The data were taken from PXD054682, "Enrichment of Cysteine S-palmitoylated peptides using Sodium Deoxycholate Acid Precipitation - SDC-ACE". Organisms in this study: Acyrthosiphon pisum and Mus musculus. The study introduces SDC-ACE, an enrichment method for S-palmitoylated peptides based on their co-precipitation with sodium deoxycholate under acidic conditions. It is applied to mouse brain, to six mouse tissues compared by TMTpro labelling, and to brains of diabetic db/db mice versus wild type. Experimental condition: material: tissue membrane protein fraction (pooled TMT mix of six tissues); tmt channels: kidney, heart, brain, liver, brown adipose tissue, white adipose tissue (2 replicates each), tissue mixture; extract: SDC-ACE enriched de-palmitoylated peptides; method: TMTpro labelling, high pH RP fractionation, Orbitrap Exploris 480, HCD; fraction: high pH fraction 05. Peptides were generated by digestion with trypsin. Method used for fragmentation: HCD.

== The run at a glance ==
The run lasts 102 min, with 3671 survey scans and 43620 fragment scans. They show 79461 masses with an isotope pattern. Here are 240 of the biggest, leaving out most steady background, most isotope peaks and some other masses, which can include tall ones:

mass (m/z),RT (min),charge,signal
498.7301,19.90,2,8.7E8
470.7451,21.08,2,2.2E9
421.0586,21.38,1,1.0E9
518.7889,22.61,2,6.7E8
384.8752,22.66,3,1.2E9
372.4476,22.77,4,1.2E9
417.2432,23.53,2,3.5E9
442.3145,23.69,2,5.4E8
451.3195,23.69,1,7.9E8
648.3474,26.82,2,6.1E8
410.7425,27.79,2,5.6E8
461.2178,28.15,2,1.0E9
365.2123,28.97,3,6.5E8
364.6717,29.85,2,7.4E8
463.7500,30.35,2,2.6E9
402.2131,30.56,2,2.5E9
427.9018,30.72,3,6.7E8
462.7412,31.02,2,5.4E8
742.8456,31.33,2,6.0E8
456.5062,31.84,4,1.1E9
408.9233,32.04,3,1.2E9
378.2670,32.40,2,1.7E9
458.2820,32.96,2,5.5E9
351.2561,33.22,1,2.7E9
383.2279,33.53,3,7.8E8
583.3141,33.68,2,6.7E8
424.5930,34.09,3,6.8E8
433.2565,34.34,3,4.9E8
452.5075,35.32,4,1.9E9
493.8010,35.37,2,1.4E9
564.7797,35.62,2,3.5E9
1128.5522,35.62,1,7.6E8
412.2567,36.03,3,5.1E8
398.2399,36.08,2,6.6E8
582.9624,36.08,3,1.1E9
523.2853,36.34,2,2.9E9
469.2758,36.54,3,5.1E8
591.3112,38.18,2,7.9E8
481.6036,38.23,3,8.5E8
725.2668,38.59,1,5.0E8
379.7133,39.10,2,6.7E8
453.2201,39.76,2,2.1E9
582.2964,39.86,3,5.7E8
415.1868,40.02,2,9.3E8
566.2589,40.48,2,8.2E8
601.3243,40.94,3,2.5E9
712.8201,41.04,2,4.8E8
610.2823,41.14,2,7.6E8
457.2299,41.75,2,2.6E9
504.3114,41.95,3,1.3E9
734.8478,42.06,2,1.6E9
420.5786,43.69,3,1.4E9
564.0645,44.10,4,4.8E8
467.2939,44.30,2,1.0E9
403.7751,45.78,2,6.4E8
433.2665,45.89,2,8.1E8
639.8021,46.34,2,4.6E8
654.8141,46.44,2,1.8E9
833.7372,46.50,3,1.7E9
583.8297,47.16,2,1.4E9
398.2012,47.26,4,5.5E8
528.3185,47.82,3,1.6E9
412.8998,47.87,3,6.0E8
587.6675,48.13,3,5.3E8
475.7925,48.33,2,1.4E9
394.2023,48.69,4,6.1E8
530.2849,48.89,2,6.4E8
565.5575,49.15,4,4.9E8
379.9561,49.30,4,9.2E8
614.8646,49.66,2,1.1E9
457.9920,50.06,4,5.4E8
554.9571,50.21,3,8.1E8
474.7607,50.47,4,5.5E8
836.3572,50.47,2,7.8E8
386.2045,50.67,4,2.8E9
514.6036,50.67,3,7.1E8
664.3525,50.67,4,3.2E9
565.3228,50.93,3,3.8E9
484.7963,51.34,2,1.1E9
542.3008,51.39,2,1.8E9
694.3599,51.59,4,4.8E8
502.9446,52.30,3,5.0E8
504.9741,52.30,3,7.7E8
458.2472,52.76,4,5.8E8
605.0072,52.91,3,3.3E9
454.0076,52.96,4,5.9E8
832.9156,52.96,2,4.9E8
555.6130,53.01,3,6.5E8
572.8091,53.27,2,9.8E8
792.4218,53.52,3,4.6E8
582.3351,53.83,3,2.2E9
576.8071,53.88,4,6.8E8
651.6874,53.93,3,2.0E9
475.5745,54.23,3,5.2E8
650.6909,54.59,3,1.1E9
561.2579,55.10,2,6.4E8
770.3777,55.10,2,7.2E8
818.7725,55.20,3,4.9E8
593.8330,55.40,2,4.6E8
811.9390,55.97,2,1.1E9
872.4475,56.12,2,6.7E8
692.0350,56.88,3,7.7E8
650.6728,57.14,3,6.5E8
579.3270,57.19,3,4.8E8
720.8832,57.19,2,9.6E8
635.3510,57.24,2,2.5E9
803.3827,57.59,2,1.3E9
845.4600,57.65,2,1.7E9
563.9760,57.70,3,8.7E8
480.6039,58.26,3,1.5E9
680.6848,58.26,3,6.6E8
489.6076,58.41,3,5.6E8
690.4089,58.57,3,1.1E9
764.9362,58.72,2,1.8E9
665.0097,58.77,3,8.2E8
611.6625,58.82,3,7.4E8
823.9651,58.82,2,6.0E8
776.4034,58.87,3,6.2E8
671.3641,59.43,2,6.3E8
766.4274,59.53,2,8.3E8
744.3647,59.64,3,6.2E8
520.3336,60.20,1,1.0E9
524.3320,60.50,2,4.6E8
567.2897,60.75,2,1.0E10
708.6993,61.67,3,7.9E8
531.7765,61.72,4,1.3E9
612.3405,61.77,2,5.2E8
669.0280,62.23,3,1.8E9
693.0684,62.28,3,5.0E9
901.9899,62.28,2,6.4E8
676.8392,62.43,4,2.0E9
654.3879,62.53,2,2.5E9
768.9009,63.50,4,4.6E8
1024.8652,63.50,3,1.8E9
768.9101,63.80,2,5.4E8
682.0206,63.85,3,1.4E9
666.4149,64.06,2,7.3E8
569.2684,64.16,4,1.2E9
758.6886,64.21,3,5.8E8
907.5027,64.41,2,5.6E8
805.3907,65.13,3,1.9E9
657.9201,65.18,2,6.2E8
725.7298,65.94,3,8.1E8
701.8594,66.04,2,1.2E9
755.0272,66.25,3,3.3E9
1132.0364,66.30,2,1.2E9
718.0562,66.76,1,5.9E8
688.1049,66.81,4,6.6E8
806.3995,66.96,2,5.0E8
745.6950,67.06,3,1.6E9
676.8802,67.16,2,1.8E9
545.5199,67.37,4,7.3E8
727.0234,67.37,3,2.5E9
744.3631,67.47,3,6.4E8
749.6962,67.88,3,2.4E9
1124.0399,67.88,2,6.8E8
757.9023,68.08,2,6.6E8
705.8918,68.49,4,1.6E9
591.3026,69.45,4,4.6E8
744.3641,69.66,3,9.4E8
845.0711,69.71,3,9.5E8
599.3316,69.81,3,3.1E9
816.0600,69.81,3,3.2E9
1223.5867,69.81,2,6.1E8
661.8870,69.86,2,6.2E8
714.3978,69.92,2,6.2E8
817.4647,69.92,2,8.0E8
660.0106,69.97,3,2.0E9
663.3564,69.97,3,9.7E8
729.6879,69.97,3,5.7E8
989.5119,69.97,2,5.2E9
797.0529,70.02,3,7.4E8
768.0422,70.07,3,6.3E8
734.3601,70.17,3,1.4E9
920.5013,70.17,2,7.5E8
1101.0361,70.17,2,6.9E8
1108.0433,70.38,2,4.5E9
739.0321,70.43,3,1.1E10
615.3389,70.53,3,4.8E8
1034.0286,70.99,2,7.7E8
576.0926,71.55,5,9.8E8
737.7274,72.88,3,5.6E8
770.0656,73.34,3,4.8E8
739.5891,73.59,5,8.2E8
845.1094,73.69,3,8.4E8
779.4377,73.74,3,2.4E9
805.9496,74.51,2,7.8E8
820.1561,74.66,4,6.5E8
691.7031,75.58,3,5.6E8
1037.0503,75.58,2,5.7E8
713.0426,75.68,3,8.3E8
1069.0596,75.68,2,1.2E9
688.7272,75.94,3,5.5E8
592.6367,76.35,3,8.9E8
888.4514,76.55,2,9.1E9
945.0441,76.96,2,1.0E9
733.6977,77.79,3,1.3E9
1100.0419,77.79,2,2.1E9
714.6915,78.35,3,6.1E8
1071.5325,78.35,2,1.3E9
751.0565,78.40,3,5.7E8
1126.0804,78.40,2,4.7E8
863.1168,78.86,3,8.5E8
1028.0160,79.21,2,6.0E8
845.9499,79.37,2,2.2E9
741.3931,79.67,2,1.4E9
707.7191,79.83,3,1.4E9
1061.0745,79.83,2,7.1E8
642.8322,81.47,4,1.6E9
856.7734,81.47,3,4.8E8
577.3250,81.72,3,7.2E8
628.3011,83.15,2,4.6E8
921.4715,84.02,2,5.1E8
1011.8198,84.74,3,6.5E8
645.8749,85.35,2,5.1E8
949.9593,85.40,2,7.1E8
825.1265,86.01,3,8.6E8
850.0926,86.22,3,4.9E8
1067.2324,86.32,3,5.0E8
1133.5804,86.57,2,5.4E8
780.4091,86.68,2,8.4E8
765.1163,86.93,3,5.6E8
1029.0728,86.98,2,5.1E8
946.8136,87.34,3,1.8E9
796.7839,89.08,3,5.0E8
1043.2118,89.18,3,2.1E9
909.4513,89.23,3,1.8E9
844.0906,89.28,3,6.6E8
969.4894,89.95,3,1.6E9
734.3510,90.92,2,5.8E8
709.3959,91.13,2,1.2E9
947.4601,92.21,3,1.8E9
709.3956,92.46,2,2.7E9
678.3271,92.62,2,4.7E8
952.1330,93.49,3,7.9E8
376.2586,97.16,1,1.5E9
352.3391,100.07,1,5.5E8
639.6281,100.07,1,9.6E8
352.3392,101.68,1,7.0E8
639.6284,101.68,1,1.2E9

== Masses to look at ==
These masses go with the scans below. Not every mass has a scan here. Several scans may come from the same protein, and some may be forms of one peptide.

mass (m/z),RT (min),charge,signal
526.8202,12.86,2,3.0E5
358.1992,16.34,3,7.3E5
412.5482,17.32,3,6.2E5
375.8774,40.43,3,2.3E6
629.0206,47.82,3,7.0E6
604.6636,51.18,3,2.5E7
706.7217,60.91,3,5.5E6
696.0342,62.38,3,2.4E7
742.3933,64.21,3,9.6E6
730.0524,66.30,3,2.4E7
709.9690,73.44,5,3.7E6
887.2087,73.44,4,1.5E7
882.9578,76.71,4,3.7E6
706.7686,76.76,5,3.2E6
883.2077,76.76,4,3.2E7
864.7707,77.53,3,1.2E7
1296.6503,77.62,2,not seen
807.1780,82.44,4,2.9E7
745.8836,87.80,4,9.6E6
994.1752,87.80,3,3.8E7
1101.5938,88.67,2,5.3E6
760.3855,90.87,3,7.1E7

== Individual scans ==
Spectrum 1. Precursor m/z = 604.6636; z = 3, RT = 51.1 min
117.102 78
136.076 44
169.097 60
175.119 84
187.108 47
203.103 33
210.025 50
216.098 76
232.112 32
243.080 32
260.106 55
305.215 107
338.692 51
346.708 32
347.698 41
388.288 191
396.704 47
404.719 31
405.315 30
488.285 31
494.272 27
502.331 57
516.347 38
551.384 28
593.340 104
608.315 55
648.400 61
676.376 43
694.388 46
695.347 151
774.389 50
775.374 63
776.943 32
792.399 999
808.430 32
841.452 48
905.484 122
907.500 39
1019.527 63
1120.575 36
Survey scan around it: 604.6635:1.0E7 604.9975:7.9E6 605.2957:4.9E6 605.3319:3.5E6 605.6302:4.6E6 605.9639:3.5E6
Plausible peptides:
- VC(+57.02)K(+304.21)TNLPSNTAFR, probability 0.99
Source protein: Aldehyde oxidase 3 (Aox3, G3X982)
Matched peaks: y1 = 175.119 | y4 = 494.272 | y5 = 608.315 | y6 = 695.347 | y7 = 792.399 | y7++ = 396.704 | y8 = 905.484 | y9 = 1019.527 | y10 = 1120.575 | y11++ = 776.943 | b2 = 260.106 | b3++ = 346.708 | b5 = 907.500 | y7-H2O = 774.389 | y7-NH3 = 775.374 | a2 = 232.112 | internal TN = 216.098 | internal C(+57.02)K(+304.21) = 593.340 | internal K(+304.21)TN = 648.400 | internal C(+57.02)K(+304.21)T-H2O = 676.376 | internal C(+57.02)K(+304.21)T = 694.388 | internal C(+57.02)K(+304.21)TN = 808.430 | whole tag = 305.215

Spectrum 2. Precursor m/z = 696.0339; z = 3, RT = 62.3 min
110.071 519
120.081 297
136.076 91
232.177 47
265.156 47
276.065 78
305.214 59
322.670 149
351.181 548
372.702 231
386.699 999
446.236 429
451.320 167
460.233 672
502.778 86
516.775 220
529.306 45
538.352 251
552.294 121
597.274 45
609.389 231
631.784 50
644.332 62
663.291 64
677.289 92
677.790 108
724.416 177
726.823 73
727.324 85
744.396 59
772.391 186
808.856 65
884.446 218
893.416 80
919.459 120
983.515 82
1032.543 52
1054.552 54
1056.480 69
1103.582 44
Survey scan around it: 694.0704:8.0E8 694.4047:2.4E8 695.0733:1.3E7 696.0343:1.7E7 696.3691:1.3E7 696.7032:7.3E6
Plausible peptides:
- (+304.21)-SHDGAFLAVC(+57.02)DASK(+304.21), probability 0.99
Source protein: WD repeat-containing protein 1 (Wdr1, O88342)
Matched peaks: y1 = 451.320 | y2 = 538.352 | y3 = 609.389 | y4 = 724.416 | y5 = 884.446 | y6 = 983.515 | y7 = 1054.552 | b2 = 529.306 | b2++ = 265.156 | b3 = 644.332 | b3++ = 322.670 | b4++ = 351.181 | b5 = 772.391 | b5++ = 386.699 | b6 = 919.459 | b6++ = 460.233 | b7 = 1032.543 | b7++ = 516.775 | b8 = 1103.582 | b8++ = 552.294 | a5 = 744.396 | internal C(+57.02)D = 276.065 | immonium H = 110.071 | immonium F = 120.081 | whole tag = 305.214

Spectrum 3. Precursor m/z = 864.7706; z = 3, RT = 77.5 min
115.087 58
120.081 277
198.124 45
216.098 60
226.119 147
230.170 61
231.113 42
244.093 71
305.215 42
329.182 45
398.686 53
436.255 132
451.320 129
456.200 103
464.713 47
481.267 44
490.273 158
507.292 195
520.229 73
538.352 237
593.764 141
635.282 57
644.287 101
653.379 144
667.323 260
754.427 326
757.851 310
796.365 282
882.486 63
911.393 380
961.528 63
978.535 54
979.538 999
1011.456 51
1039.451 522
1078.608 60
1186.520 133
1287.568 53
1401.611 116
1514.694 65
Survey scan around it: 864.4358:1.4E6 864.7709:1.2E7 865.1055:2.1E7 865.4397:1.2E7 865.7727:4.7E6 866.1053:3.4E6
Plausible peptides:
- (+304.21)-MAC(+57.02)EDQFTNLVPQTDSK(+304.21), probability 0.99
Source protein: Aldehyde oxidase 3 (Aox3, G3X982)
Matched peaks: y1 = 451.320 | y2 = 538.352 | y3 = 653.379 | y4 = 754.427 | y5 = 882.486 | y6 = 979.538 | y6++ = 490.273 | y7 = 1078.608 | b1 = 436.255 | b2 = 507.292 | b3 = 667.323 | b4 = 796.365 | b5 = 911.393 | b6 = 1039.451 | b7 = 1186.520 | b8 = 1287.568 | b9 = 1401.611 | b10 = 1514.694 | y6-H2O = 961.528 | y6-H2O++ = 481.267 | a6 = 1011.456 | internal PQ-CO = 198.124 | internal TN = 216.098 | internal PQ = 226.119 | internal DQ = 244.093 | internal TNL = 329.182 | immonium F = 120.081 | whole tag = 305.215

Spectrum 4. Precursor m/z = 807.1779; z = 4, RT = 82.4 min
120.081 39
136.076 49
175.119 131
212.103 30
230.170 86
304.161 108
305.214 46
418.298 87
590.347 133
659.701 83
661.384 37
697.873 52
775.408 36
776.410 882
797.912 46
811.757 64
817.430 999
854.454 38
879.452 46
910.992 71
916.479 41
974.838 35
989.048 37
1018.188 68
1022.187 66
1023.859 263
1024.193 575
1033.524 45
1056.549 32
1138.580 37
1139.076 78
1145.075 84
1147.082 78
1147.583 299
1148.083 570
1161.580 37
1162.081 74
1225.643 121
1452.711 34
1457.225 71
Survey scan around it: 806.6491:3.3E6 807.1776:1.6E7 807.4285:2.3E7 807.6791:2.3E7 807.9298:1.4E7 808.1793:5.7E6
Plausible peptides:
- (+304.21)-LGDADPNFDRLIAEC(+57.02)QQLK(+304.21)EER, probability 0.99
Source protein: Serine/threonine-protein kinase SIK3 (Sik3, Q6P4S6)
Matched peaks: y1 = 175.119 | y2 = 304.161 | y8++ = 697.873 | y10++ = 797.912 | y11++ = 854.454 | y12++ = 910.992 | y13++ = 989.048 | y13+++ = 659.701 | y17++ = 1225.643 | y17+++ = 817.430 | y19+++ = 879.452 | b1 = 418.298 | b3 = 590.347 | b4 = 661.384 | b5 = 776.410 | b14++ = 916.479 | internal PN = 212.103 | immonium F = 120.081 | whole tag = 305.214

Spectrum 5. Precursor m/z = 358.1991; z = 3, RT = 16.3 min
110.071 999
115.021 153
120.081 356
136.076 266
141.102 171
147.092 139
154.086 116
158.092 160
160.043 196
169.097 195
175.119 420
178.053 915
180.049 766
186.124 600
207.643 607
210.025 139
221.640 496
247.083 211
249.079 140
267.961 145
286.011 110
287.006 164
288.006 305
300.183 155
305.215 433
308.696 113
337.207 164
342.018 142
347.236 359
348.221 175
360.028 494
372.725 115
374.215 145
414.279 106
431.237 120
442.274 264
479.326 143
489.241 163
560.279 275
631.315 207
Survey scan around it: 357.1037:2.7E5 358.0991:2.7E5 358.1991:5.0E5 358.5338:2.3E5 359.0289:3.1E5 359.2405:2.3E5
Plausible peptides:
- (+304.21)-HAADQAR, probability 0.98
Source protein: Sodium/calcium exchanger 1 (Slc8a1, P70414)
Matched peaks: y1 = 175.119 | y3 = 374.215 | y4 = 489.241 | y5 = 560.279 | y6 = 631.315 | b1 = 442.274 | b1++ = 221.640 | y1-NH3 = 158.092 | a1 = 414.279 | immonium H = 110.071 | whole tag = 305.215

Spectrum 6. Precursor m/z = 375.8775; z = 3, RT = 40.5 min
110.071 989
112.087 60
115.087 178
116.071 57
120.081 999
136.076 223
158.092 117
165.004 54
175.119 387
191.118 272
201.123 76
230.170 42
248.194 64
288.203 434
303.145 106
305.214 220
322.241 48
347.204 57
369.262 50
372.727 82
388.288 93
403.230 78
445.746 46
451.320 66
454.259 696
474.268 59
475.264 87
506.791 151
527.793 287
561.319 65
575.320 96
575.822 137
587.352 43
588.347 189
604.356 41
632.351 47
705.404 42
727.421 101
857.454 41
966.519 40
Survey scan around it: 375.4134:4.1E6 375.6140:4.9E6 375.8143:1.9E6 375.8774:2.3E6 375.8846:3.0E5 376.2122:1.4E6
Plausible peptides:
- AFYRIQATR, probability 0.99
Source protein: Sodium/calcium exchanger 1 (Slc8a1, P70414) (or a close relative)
Matched peaks: y1 = 175.119 | y3 = 347.204 | y4 = 475.264 | y5 = 588.347 | y6++ = 372.727 | y7++ = 454.259 | y8++ = 527.793 | y1-NH3 = 158.092 | y6-NH3 = 727.421 | y7-NH3++ = 445.746 | a2 = 191.118 | immonium R-NH3 = 112.087 | immonium F = 120.081 | immonium Y = 136.076

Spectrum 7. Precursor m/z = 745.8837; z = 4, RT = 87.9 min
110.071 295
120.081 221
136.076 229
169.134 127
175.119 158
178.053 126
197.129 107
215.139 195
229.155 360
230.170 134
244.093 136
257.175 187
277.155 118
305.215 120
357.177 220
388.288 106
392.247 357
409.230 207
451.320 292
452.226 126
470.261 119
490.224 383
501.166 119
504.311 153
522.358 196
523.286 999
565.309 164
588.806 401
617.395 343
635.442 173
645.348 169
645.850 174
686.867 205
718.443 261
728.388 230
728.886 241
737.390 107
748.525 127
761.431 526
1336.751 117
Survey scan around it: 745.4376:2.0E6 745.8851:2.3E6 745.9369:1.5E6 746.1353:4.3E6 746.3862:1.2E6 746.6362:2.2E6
Plausible peptides:
- (+304.21)-IFHDLDMLTTVQEENEPVIYNR, probability 0.90
Source protein: Serine beta-lactamase-like protein LACTB, mitochondrial (Lactb, Q9EP89)
Matched peaks: y1 = 175.119 | y3 = 452.226 | y4 = 565.309 | y6 = 761.431 | b4++ = 409.230 | b6++ = 523.286 | b7++ = 588.806 | b8++ = 645.348 | b9-H2O++ = 686.867 | b10-H2O++ = 737.390 | internal PV-CO = 169.134 | internal PV = 197.129 | internal LT = 215.139 | internal EN = 244.093 | internal IY = 277.155 | internal VQE = 357.177 | immonium H = 110.071 | immonium F = 120.081 | immonium Y = 136.076 | whole tag = 305.215 | b8++ isotope = 645.850

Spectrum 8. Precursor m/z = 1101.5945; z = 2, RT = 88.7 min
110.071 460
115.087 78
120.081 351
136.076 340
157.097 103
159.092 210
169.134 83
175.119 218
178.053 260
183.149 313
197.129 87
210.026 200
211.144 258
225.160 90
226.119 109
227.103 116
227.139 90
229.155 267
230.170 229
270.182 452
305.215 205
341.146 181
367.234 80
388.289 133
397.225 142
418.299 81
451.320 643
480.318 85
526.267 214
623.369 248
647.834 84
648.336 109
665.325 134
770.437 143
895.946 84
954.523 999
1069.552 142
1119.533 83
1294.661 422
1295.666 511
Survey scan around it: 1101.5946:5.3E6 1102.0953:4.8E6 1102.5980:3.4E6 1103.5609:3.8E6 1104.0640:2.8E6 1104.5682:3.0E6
Plausible peptides:
- GVILPIWEPQDPSFGDK(+304.21), probability 0.99
Source protein: Sodium/calcium exchanger 1 (Slc8a1, P70414)
Matched peaks: y1 = 451.320 | y3 = 623.369 | y4 = 770.437 | y6 = 954.523 | y7 = 1069.552 | y9 = 1294.661 | y9++ = 647.834 | b2 = 157.097 | b3 = 270.182 | b5 = 480.318 | internal LP-CO = 183.149 | internal LP = 211.144 | internal PQ = 226.119 | internal EP = 227.103 | internal PQD = 341.146 | internal PIW = 397.225 | internal PIWE = 526.267 | immonium F = 120.081 | immonium W = 159.092 | whole tag = 305.215 | y9++ isotope = 648.336 | y9 isotope = 1295.666

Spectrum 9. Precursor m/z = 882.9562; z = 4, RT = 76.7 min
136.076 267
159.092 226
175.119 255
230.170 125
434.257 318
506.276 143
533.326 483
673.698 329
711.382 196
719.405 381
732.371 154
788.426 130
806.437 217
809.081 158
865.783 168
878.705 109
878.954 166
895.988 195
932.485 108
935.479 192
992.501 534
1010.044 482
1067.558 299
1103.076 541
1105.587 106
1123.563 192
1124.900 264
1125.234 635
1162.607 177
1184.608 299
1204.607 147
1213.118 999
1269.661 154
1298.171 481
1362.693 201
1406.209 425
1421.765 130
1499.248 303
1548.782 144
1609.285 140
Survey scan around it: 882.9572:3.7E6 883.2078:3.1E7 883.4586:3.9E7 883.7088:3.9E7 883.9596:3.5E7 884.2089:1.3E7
Plausible peptides:
- (+304.21)-EVWSEGLGYADVEN(-17.03)RVP(+15.99)C(+57.02)K(+304.21)PETVMR, probability 0.35
- another sequence or form, probability 0.65
Source protein: Serine beta-lactamase-like protein LACTB, mitochondrial (Lactb, Q9EP89), if the peptide is right
Matched peaks: y1 = 175.119 | y4 = 506.276 | y6 = 732.371 | b1 = 434.257 | b2 = 533.326 | b3 = 719.405 | b4 = 806.437 | b5 = 935.479 | b6 = 992.501 | b7 = 1105.587 | b8 = 1162.607 | b4-H2O = 788.426 | internal P(+15.99)C(+57.02)K(+304.21)PE = 932.485 | immonium Y = 136.076 | immonium W = 159.092

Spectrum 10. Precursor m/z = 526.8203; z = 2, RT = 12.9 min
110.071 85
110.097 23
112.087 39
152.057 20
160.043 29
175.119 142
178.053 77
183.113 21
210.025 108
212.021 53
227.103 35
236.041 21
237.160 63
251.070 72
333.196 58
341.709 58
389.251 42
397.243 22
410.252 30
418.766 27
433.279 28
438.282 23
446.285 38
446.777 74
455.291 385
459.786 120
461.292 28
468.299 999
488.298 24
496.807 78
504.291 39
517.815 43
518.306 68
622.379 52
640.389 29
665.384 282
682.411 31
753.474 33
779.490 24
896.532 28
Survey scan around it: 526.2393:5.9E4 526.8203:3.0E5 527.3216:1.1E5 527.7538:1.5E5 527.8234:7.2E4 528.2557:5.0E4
Plausible peptides: none found

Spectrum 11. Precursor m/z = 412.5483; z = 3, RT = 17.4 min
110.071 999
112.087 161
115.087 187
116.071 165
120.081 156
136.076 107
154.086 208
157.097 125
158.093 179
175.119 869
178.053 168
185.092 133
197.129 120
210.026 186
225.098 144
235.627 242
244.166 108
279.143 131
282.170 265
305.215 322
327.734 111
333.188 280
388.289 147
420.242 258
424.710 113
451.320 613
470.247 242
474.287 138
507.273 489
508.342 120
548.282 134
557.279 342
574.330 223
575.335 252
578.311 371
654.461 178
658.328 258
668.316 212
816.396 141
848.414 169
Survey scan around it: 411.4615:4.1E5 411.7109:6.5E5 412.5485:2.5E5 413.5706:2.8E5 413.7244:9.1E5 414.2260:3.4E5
Plausible peptides:
- (+304.21)-DSATSHSAR, probability 0.99
Source protein: E3 ubiquitin-protein ligase TRIM65 (Trim65, Q8BFW4)
Matched peaks: y1 = 175.119 | y3 = 333.188 | y4 = 470.247 | y4++ = 235.627 | y5 = 557.279 | y5++ = 279.143 | y6 = 658.328 | y8 = 816.396 | b1 = 420.242 | b2 = 507.273 | b3 = 578.311 | y1-NH3 = 158.093 | internal SH = 225.098 | immonium H = 110.071 | immonium R-NH3 = 112.087 | whole tag = 305.215

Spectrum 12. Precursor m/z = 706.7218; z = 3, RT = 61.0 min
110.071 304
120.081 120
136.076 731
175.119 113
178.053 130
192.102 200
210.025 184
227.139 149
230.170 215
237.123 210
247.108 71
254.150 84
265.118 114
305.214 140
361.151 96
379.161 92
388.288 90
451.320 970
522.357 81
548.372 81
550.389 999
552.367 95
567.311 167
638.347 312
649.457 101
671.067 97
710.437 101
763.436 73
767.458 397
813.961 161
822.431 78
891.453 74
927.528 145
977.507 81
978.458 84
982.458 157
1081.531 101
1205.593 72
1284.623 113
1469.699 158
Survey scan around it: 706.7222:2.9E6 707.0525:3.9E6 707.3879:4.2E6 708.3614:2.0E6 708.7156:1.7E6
Plausible peptides:
- YTNLTLRDYSGQGVVK(+304.21), probability 0.99
Source protein: WD repeat-containing protein 1 (Wdr1, O88342)
Matched peaks: y1 = 451.320 | y2 = 550.389 | y3 = 649.457 | y11++ = 763.436 | y12++ = 813.961 | y14++ = 927.528 | b2 = 265.118 | b3 = 379.161 | b8 = 977.507 | b11 = 1284.623 | b13 = 1469.699 | b2-H2O = 247.108 | b3-H2O = 361.151 | a2 = 237.123 | immonium Y = 136.076 | whole tag = 305.214

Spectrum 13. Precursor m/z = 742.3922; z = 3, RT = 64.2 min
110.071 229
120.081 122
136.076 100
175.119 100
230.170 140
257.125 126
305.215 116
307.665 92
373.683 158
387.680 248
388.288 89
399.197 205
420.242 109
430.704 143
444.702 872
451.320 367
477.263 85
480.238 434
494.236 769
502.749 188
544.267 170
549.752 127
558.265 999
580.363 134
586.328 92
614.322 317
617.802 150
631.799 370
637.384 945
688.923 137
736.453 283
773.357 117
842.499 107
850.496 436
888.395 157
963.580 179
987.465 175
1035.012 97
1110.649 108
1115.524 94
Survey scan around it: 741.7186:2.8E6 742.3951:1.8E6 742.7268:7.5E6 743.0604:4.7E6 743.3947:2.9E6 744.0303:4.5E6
Plausible peptides:
- (+304.21)-DGHC(+57.02)NVQFINVGEK(+304.21), probability 0.99
Source protein: Inward rectifier potassium channel 2 (Kcnj2, P35561)
Matched peaks: y1 = 451.320 | y2 = 580.363 | y3 = 637.384 | y4 = 736.453 | y5 = 850.496 | y6 = 963.580 | y7 = 1110.649 | b1 = 420.242 | b2 = 477.263 | b3 = 614.322 | b3++ = 307.665 | b4++ = 387.680 | b5 = 888.395 | b5++ = 444.702 | b6 = 987.465 | b6++ = 494.236 | b7 = 1115.524 | b7++ = 558.265 | b8++ = 631.799 | b7-NH3++ = 549.752 | a3 = 586.328 | immonium H = 110.071 | immonium F = 120.081 | whole tag = 305.215

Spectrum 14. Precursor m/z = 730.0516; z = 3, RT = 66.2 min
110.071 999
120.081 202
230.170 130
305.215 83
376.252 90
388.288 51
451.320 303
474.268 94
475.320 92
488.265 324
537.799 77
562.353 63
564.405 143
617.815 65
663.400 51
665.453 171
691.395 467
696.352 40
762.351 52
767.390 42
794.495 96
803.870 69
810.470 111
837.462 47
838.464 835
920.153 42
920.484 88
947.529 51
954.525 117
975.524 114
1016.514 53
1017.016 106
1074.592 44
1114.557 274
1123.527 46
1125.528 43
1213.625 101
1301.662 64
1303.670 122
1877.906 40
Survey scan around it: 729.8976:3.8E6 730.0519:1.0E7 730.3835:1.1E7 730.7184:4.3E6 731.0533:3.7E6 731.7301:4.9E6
Plausible peptides:
- (+304.21)-AVSEFHVC(+57.02)C(+57.02)ETLK(+304.21), probability 0.99
Source protein: Sphingomyelin phosphodiesterase 2 (Smpd2, O70572)
Matched peaks: y1 = 451.320 | y2 = 564.405 | y3 = 665.453 | y4 = 794.495 | y5 = 954.525 | y6 = 1114.557 | y7 = 1213.625 | b1 = 376.252 | b2 = 475.320 | b3 = 562.353 | b4 = 691.395 | b5 = 838.464 | b6 = 975.524 | b6++ = 488.265 | b7 = 1074.592 | b7++ = 537.799 | b8++ = 617.815 | b10++ = 762.351 | b11-H2O++ = 803.870 | a4 = 663.400 | a5 = 810.470 | a6 = 947.529 | immonium H = 110.071 | immonium F = 120.081 | whole tag = 305.215

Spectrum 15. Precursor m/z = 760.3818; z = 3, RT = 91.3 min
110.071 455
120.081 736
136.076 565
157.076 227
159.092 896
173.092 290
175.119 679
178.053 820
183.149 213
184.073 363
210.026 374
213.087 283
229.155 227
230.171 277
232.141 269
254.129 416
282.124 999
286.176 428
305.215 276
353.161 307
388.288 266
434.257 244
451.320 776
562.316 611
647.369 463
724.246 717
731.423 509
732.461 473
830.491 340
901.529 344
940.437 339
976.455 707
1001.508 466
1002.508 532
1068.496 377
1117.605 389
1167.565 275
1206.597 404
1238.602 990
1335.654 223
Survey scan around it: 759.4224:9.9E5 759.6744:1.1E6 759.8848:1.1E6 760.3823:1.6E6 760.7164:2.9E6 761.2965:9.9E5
Plausible peptides:
- (+304.21)-EQPDSDWSEAVC(+57.02)LLIGR, probability 0.99
Source protein: Anaphase-promoting complex subunit 1 (Anapc1, P53995)
Matched peaks: y1 = 175.119 | y2 = 232.141 | y6 = 731.423 | y7 = 830.491 | y8 = 901.529 | y10 = 1117.605 | b1 = 434.257 | b2 = 562.316 | b6 = 976.455 | immonium W = 159.092 | whole tag = 305.215

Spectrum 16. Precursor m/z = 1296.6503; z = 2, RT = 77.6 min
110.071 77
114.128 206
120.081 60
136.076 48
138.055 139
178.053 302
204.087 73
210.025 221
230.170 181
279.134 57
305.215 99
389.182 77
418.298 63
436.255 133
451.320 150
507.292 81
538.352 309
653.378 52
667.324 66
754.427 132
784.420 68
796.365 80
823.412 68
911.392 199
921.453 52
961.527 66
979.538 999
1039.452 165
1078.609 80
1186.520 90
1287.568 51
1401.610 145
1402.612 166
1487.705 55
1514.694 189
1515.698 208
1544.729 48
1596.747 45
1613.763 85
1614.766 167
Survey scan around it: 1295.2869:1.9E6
The same neutral mass as scan 3, in a different charge state and at about the same time. The peaks in common include scan 3's b9, b10, y1, y2, y3, y4, y6 and y7.
Plausible peptides:
- (+304.21)-MAC(+57.02)EDQFTNLVPQTDSK(+304.21), probability 0.99
Source protein: Aldehyde oxidase 3 (Aox3, G3X982)
Matched peaks: y1 = 451.320 | y2 = 538.352 | y3 = 653.378 | y4 = 754.427 | y6 = 979.538 | y7 = 1078.609 | b1 = 436.255 | b2 = 507.292 | b3 = 667.324 | b4 = 796.365 | b5 = 911.392 | b6 = 1039.452 | b7 = 1186.520 | b8 = 1287.568 | b9 = 1401.610 | b10 = 1514.694 | b11 = 1613.763 | y6-H2O = 961.527 | b11-NH3 = 1596.747 | immonium F = 120.081 | whole tag = 305.215 | b9 isotope = 1402.612 | b10 isotope = 1515.698

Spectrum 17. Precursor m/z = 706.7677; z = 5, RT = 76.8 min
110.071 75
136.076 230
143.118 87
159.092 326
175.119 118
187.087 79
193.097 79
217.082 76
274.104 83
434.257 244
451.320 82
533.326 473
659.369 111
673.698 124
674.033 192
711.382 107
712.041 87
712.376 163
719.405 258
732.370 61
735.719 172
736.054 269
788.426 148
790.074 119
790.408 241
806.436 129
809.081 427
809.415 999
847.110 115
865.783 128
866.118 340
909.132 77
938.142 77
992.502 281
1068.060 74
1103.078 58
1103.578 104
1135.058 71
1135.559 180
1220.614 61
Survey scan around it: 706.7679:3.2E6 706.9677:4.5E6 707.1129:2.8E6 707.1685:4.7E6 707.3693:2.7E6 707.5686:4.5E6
Plausible peptides:
- (+304.21)-EVWSEGLGYADVENRVPC(+57.02)K(+304.21)PETVMR, probability 0.99
Source protein: Serine beta-lactamase-like protein LACTB, mitochondrial (Lactb, Q9EP89)
Matched peaks: y1 = 175.119 | y6 = 732.370 | y9++ = 711.382 | y14+++ = 673.698 | y15+++ = 712.041 | y16++ = 1103.078 | y16+++ = 735.719 | y17+++ = 790.074 | y18+++ = 809.081 | y20+++ = 865.783 | b1 = 434.257 | b2 = 533.326 | b3 = 719.405 | b4 = 806.436 | b6 = 992.502 | b4-H2O = 788.426 | internal SE = 217.082 | internal SEG = 274.104 | immonium Y = 136.076 | immonium W = 159.092 | y14+++ isotope = 674.033 | y15+++ isotope = 712.376 | y16+++ isotope = 736.054 | y17+++ isotope = 790.408 | y18+++ isotope = 809.415 | y20+++ isotope = 866.118 | y16++ isotope = 1103.578

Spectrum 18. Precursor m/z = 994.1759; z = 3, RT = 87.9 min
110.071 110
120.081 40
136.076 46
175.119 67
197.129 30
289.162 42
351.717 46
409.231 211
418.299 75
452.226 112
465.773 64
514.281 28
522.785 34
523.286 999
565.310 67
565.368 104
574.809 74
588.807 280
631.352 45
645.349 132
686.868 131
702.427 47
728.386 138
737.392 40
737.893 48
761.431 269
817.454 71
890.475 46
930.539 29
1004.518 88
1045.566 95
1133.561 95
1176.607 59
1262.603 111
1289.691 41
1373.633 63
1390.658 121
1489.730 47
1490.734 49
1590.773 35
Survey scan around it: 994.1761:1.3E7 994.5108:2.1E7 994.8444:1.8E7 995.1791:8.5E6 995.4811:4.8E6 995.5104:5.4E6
The same neutral mass as scan 7, at another charge and at about the same time. Shared peaks include scan 7's b4++, b6++, b7++, b8++, y1, y3, y4 and y6.
Plausible peptides:
- (+304.21)-IFHDLDMLTTVQEENEPVIYNR, probability 0.99
Source protein: Serine beta-lactamase-like protein LACTB, mitochondrial (Lactb, Q9EP89)
Matched peaks: y1 = 175.119 | y2 = 289.162 | y3 = 452.226 | y4 = 565.310 | y6 = 761.431 | y7 = 890.475 | y8 = 1004.518 | y9 = 1133.561 | y10 = 1262.603 | y11 = 1390.658 | y12 = 1489.730 | y13 = 1590.773 | b1 = 418.299 | b2 = 565.368 | b3 = 702.427 | b3++ = 351.717 | b4 = 817.454 | b4++ = 409.231 | b5 = 930.539 | b5++ = 465.773 | b6 = 1045.566 | b6++ = 523.286 | b7 = 1176.607 | b7++ = 588.807 | b8 = 1289.691 | b8++ = 645.349 | y11-NH3 = 1373.633 | b6-H2O++ = 514.281 | b9-H2O++ = 686.868 | b10-H2O++ = 737.392 | internal PV = 197.129 | immonium H = 110.071 | immonium F = 120.081 | immonium Y = 136.076 | b10-H2O++ isotope = 737.893 | y12 isotope = 1490.734

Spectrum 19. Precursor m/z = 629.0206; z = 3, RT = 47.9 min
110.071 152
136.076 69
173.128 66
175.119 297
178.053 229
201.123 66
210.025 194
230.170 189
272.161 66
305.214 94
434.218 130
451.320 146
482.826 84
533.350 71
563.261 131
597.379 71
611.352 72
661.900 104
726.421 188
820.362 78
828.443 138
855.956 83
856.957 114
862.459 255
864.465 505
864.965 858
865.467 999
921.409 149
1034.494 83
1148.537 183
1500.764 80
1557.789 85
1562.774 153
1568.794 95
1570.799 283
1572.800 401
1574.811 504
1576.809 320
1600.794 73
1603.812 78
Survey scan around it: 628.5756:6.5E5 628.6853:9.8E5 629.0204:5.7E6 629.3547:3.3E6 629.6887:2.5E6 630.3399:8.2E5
Plausible peptides:
- (+304.21)-K(+304.21)NLTQEEMQR, probability 0.99
Source protein: Eukaryotic translation initiation factor 3 subunit A (Eif3a, P23116)
Matched peaks: y1 = 175.119 | y3 = 434.218 | y4 = 563.261 | y6 = 820.362 | y7 = 921.409 | y8 = 1034.494 | y9 = 1148.537 | b3++ = 482.826 | b4++ = 533.350 | b5++ = 597.379 | b6++ = 661.900 | b7++ = 726.421 | whole tag = 305.214

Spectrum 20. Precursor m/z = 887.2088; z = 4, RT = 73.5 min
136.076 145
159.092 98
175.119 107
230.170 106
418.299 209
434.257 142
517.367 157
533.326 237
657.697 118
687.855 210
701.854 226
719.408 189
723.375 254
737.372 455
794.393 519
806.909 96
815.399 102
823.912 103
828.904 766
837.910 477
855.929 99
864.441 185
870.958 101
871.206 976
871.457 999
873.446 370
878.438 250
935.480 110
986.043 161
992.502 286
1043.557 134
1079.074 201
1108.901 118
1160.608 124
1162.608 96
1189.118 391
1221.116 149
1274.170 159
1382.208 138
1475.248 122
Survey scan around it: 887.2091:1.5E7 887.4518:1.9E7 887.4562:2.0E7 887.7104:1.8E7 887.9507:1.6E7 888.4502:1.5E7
Compared with scan 17, this peptide measures about 16.00 Da heavier. Recurring here: that scan's b1, b2, b3, b6 and y1.
Plausible peptides:
- (+304.21)-EVWSEGLGYADVENRVPC(+57.02)K(+304.21)PETVM(+15.99)R, probability 0.90
Source protein: Serine beta-lactamase-like protein LACTB, mitochondrial (Lactb, Q9EP89)
Matched peaks: y1 = 175.119 | y18++ = 1221.116 | b1 = 434.257 | b2 = 533.326 | b3 = 719.408 | b5 = 935.480 | b6 = 992.502 | b8 = 1162.608 | y18-CH4SO++ = 1189.118 | prec-CH4SO++++ = 871.206 | immonium Y = 136.076 | immonium W = 159.092 | prec-CH4SO++++ isotope = 871.457

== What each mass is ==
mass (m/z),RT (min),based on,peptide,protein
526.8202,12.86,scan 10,unassigned,-
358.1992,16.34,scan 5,(+304.21)-HAADQAR,Slc8a1
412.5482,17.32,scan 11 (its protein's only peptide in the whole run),(+304.21)-DSATSHSAR,Trim65 (rests on one peptide)
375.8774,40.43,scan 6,AFYRIQATR,Slc8a1 (or a close relative)
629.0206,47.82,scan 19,(+304.21)-K(+304.21)NLTQEEMQR,Eif3a
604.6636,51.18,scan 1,VC(+57.02)K(+304.21)TNLPSNTAFR,Aox3
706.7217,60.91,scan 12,YTNLTLRDYSGQGVVK(+304.21),Wdr1
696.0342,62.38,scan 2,(+304.21)-SHDGAFLAVC(+57.02)DASK(+304.21),Wdr1
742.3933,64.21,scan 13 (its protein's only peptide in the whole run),(+304.21)-DGHC(+57.02)NVQFINVGEK(+304.21),Kcnj2 (rests on one peptide)
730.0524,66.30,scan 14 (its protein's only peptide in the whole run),(+304.21)-AVSEFHVC(+57.02)C(+57.02)ETLK(+304.21),Smpd2 (rests on one peptide)
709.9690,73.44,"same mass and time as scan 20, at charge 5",(+304.21)-EVWSEGLGYADVENRVPC(+57.02)K(+304.21)PETVM(+15.99)R,Lactb
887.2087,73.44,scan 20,(+304.21)-EVWSEGLGYADVENRVPC(+57.02)K(+304.21)PETVM(+15.99)R,Lactb
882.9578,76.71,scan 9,(+304.21)-EVWSEGLGYADVEN(-17.03)RVP(+15.99)C(+57.02)K(+304.21)PETVMR (only a guess),"Lactb, if the peptide is right"
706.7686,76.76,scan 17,(+304.21)-EVWSEGLGYADVENRVPC(+57.02)K(+304.21)PETVMR,Lactb
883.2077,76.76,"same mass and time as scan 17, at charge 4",(+304.21)-EVWSEGLGYADVENRVPC(+57.02)K(+304.21)PETVMR,Lactb
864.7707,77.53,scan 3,(+304.21)-MAC(+57.02)EDQFTNLVPQTDSK(+304.21),Aox3
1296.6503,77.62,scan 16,(+304.21)-MAC(+57.02)EDQFTNLVPQTDSK(+304.21),Aox3
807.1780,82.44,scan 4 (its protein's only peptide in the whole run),(+304.21)-LGDADPNFDRLIAEC(+57.02)QQLK(+304.21)EER,Sik3 (rests on one peptide)
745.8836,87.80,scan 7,(+304.21)-IFHDLDMLTTVQEENEPVIYNR,Lactb
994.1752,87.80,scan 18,(+304.21)-IFHDLDMLTTVQEENEPVIYNR,Lactb
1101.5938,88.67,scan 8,GVILPIWEPQDPSFGDK(+304.21),Slc8a1
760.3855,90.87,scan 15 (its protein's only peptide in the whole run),(+304.21)-EQPDSDWSEAVC(+57.02)LLIGR,Anapc1 (rests on one peptide)

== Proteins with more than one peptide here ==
- Scans 1, 3 and 16: 2 peptides of Aldehyde oxidase 3 (Aox3, G3X982). These scans cover residues 905-917 and 1309-1325 of its 1335 residues.
- Scans 2 and 12: 2 peptides of WD repeat-containing protein 1 (Wdr1, O88342). These scans cover residues 390-405 and 498-511 of its 606 residues.
- Scans 5, 6 and 8: 3 peptides of Sodium/calcium exchanger 1 (Slc8a1, P70414). These scans cover residues 55-71, 359-367 and 379-385 of its 970 residues. 1 of the peptides could also come from a close relative.
- Scans 7, 17, 18 and 20: 2 peptides of Serine beta-lactamase-like protein LACTB, mitochondrial (Lactb, Q9EP89). These scans cover residues 135-159 and 354-375 of its 551 residues. Scan 9 may belong here too.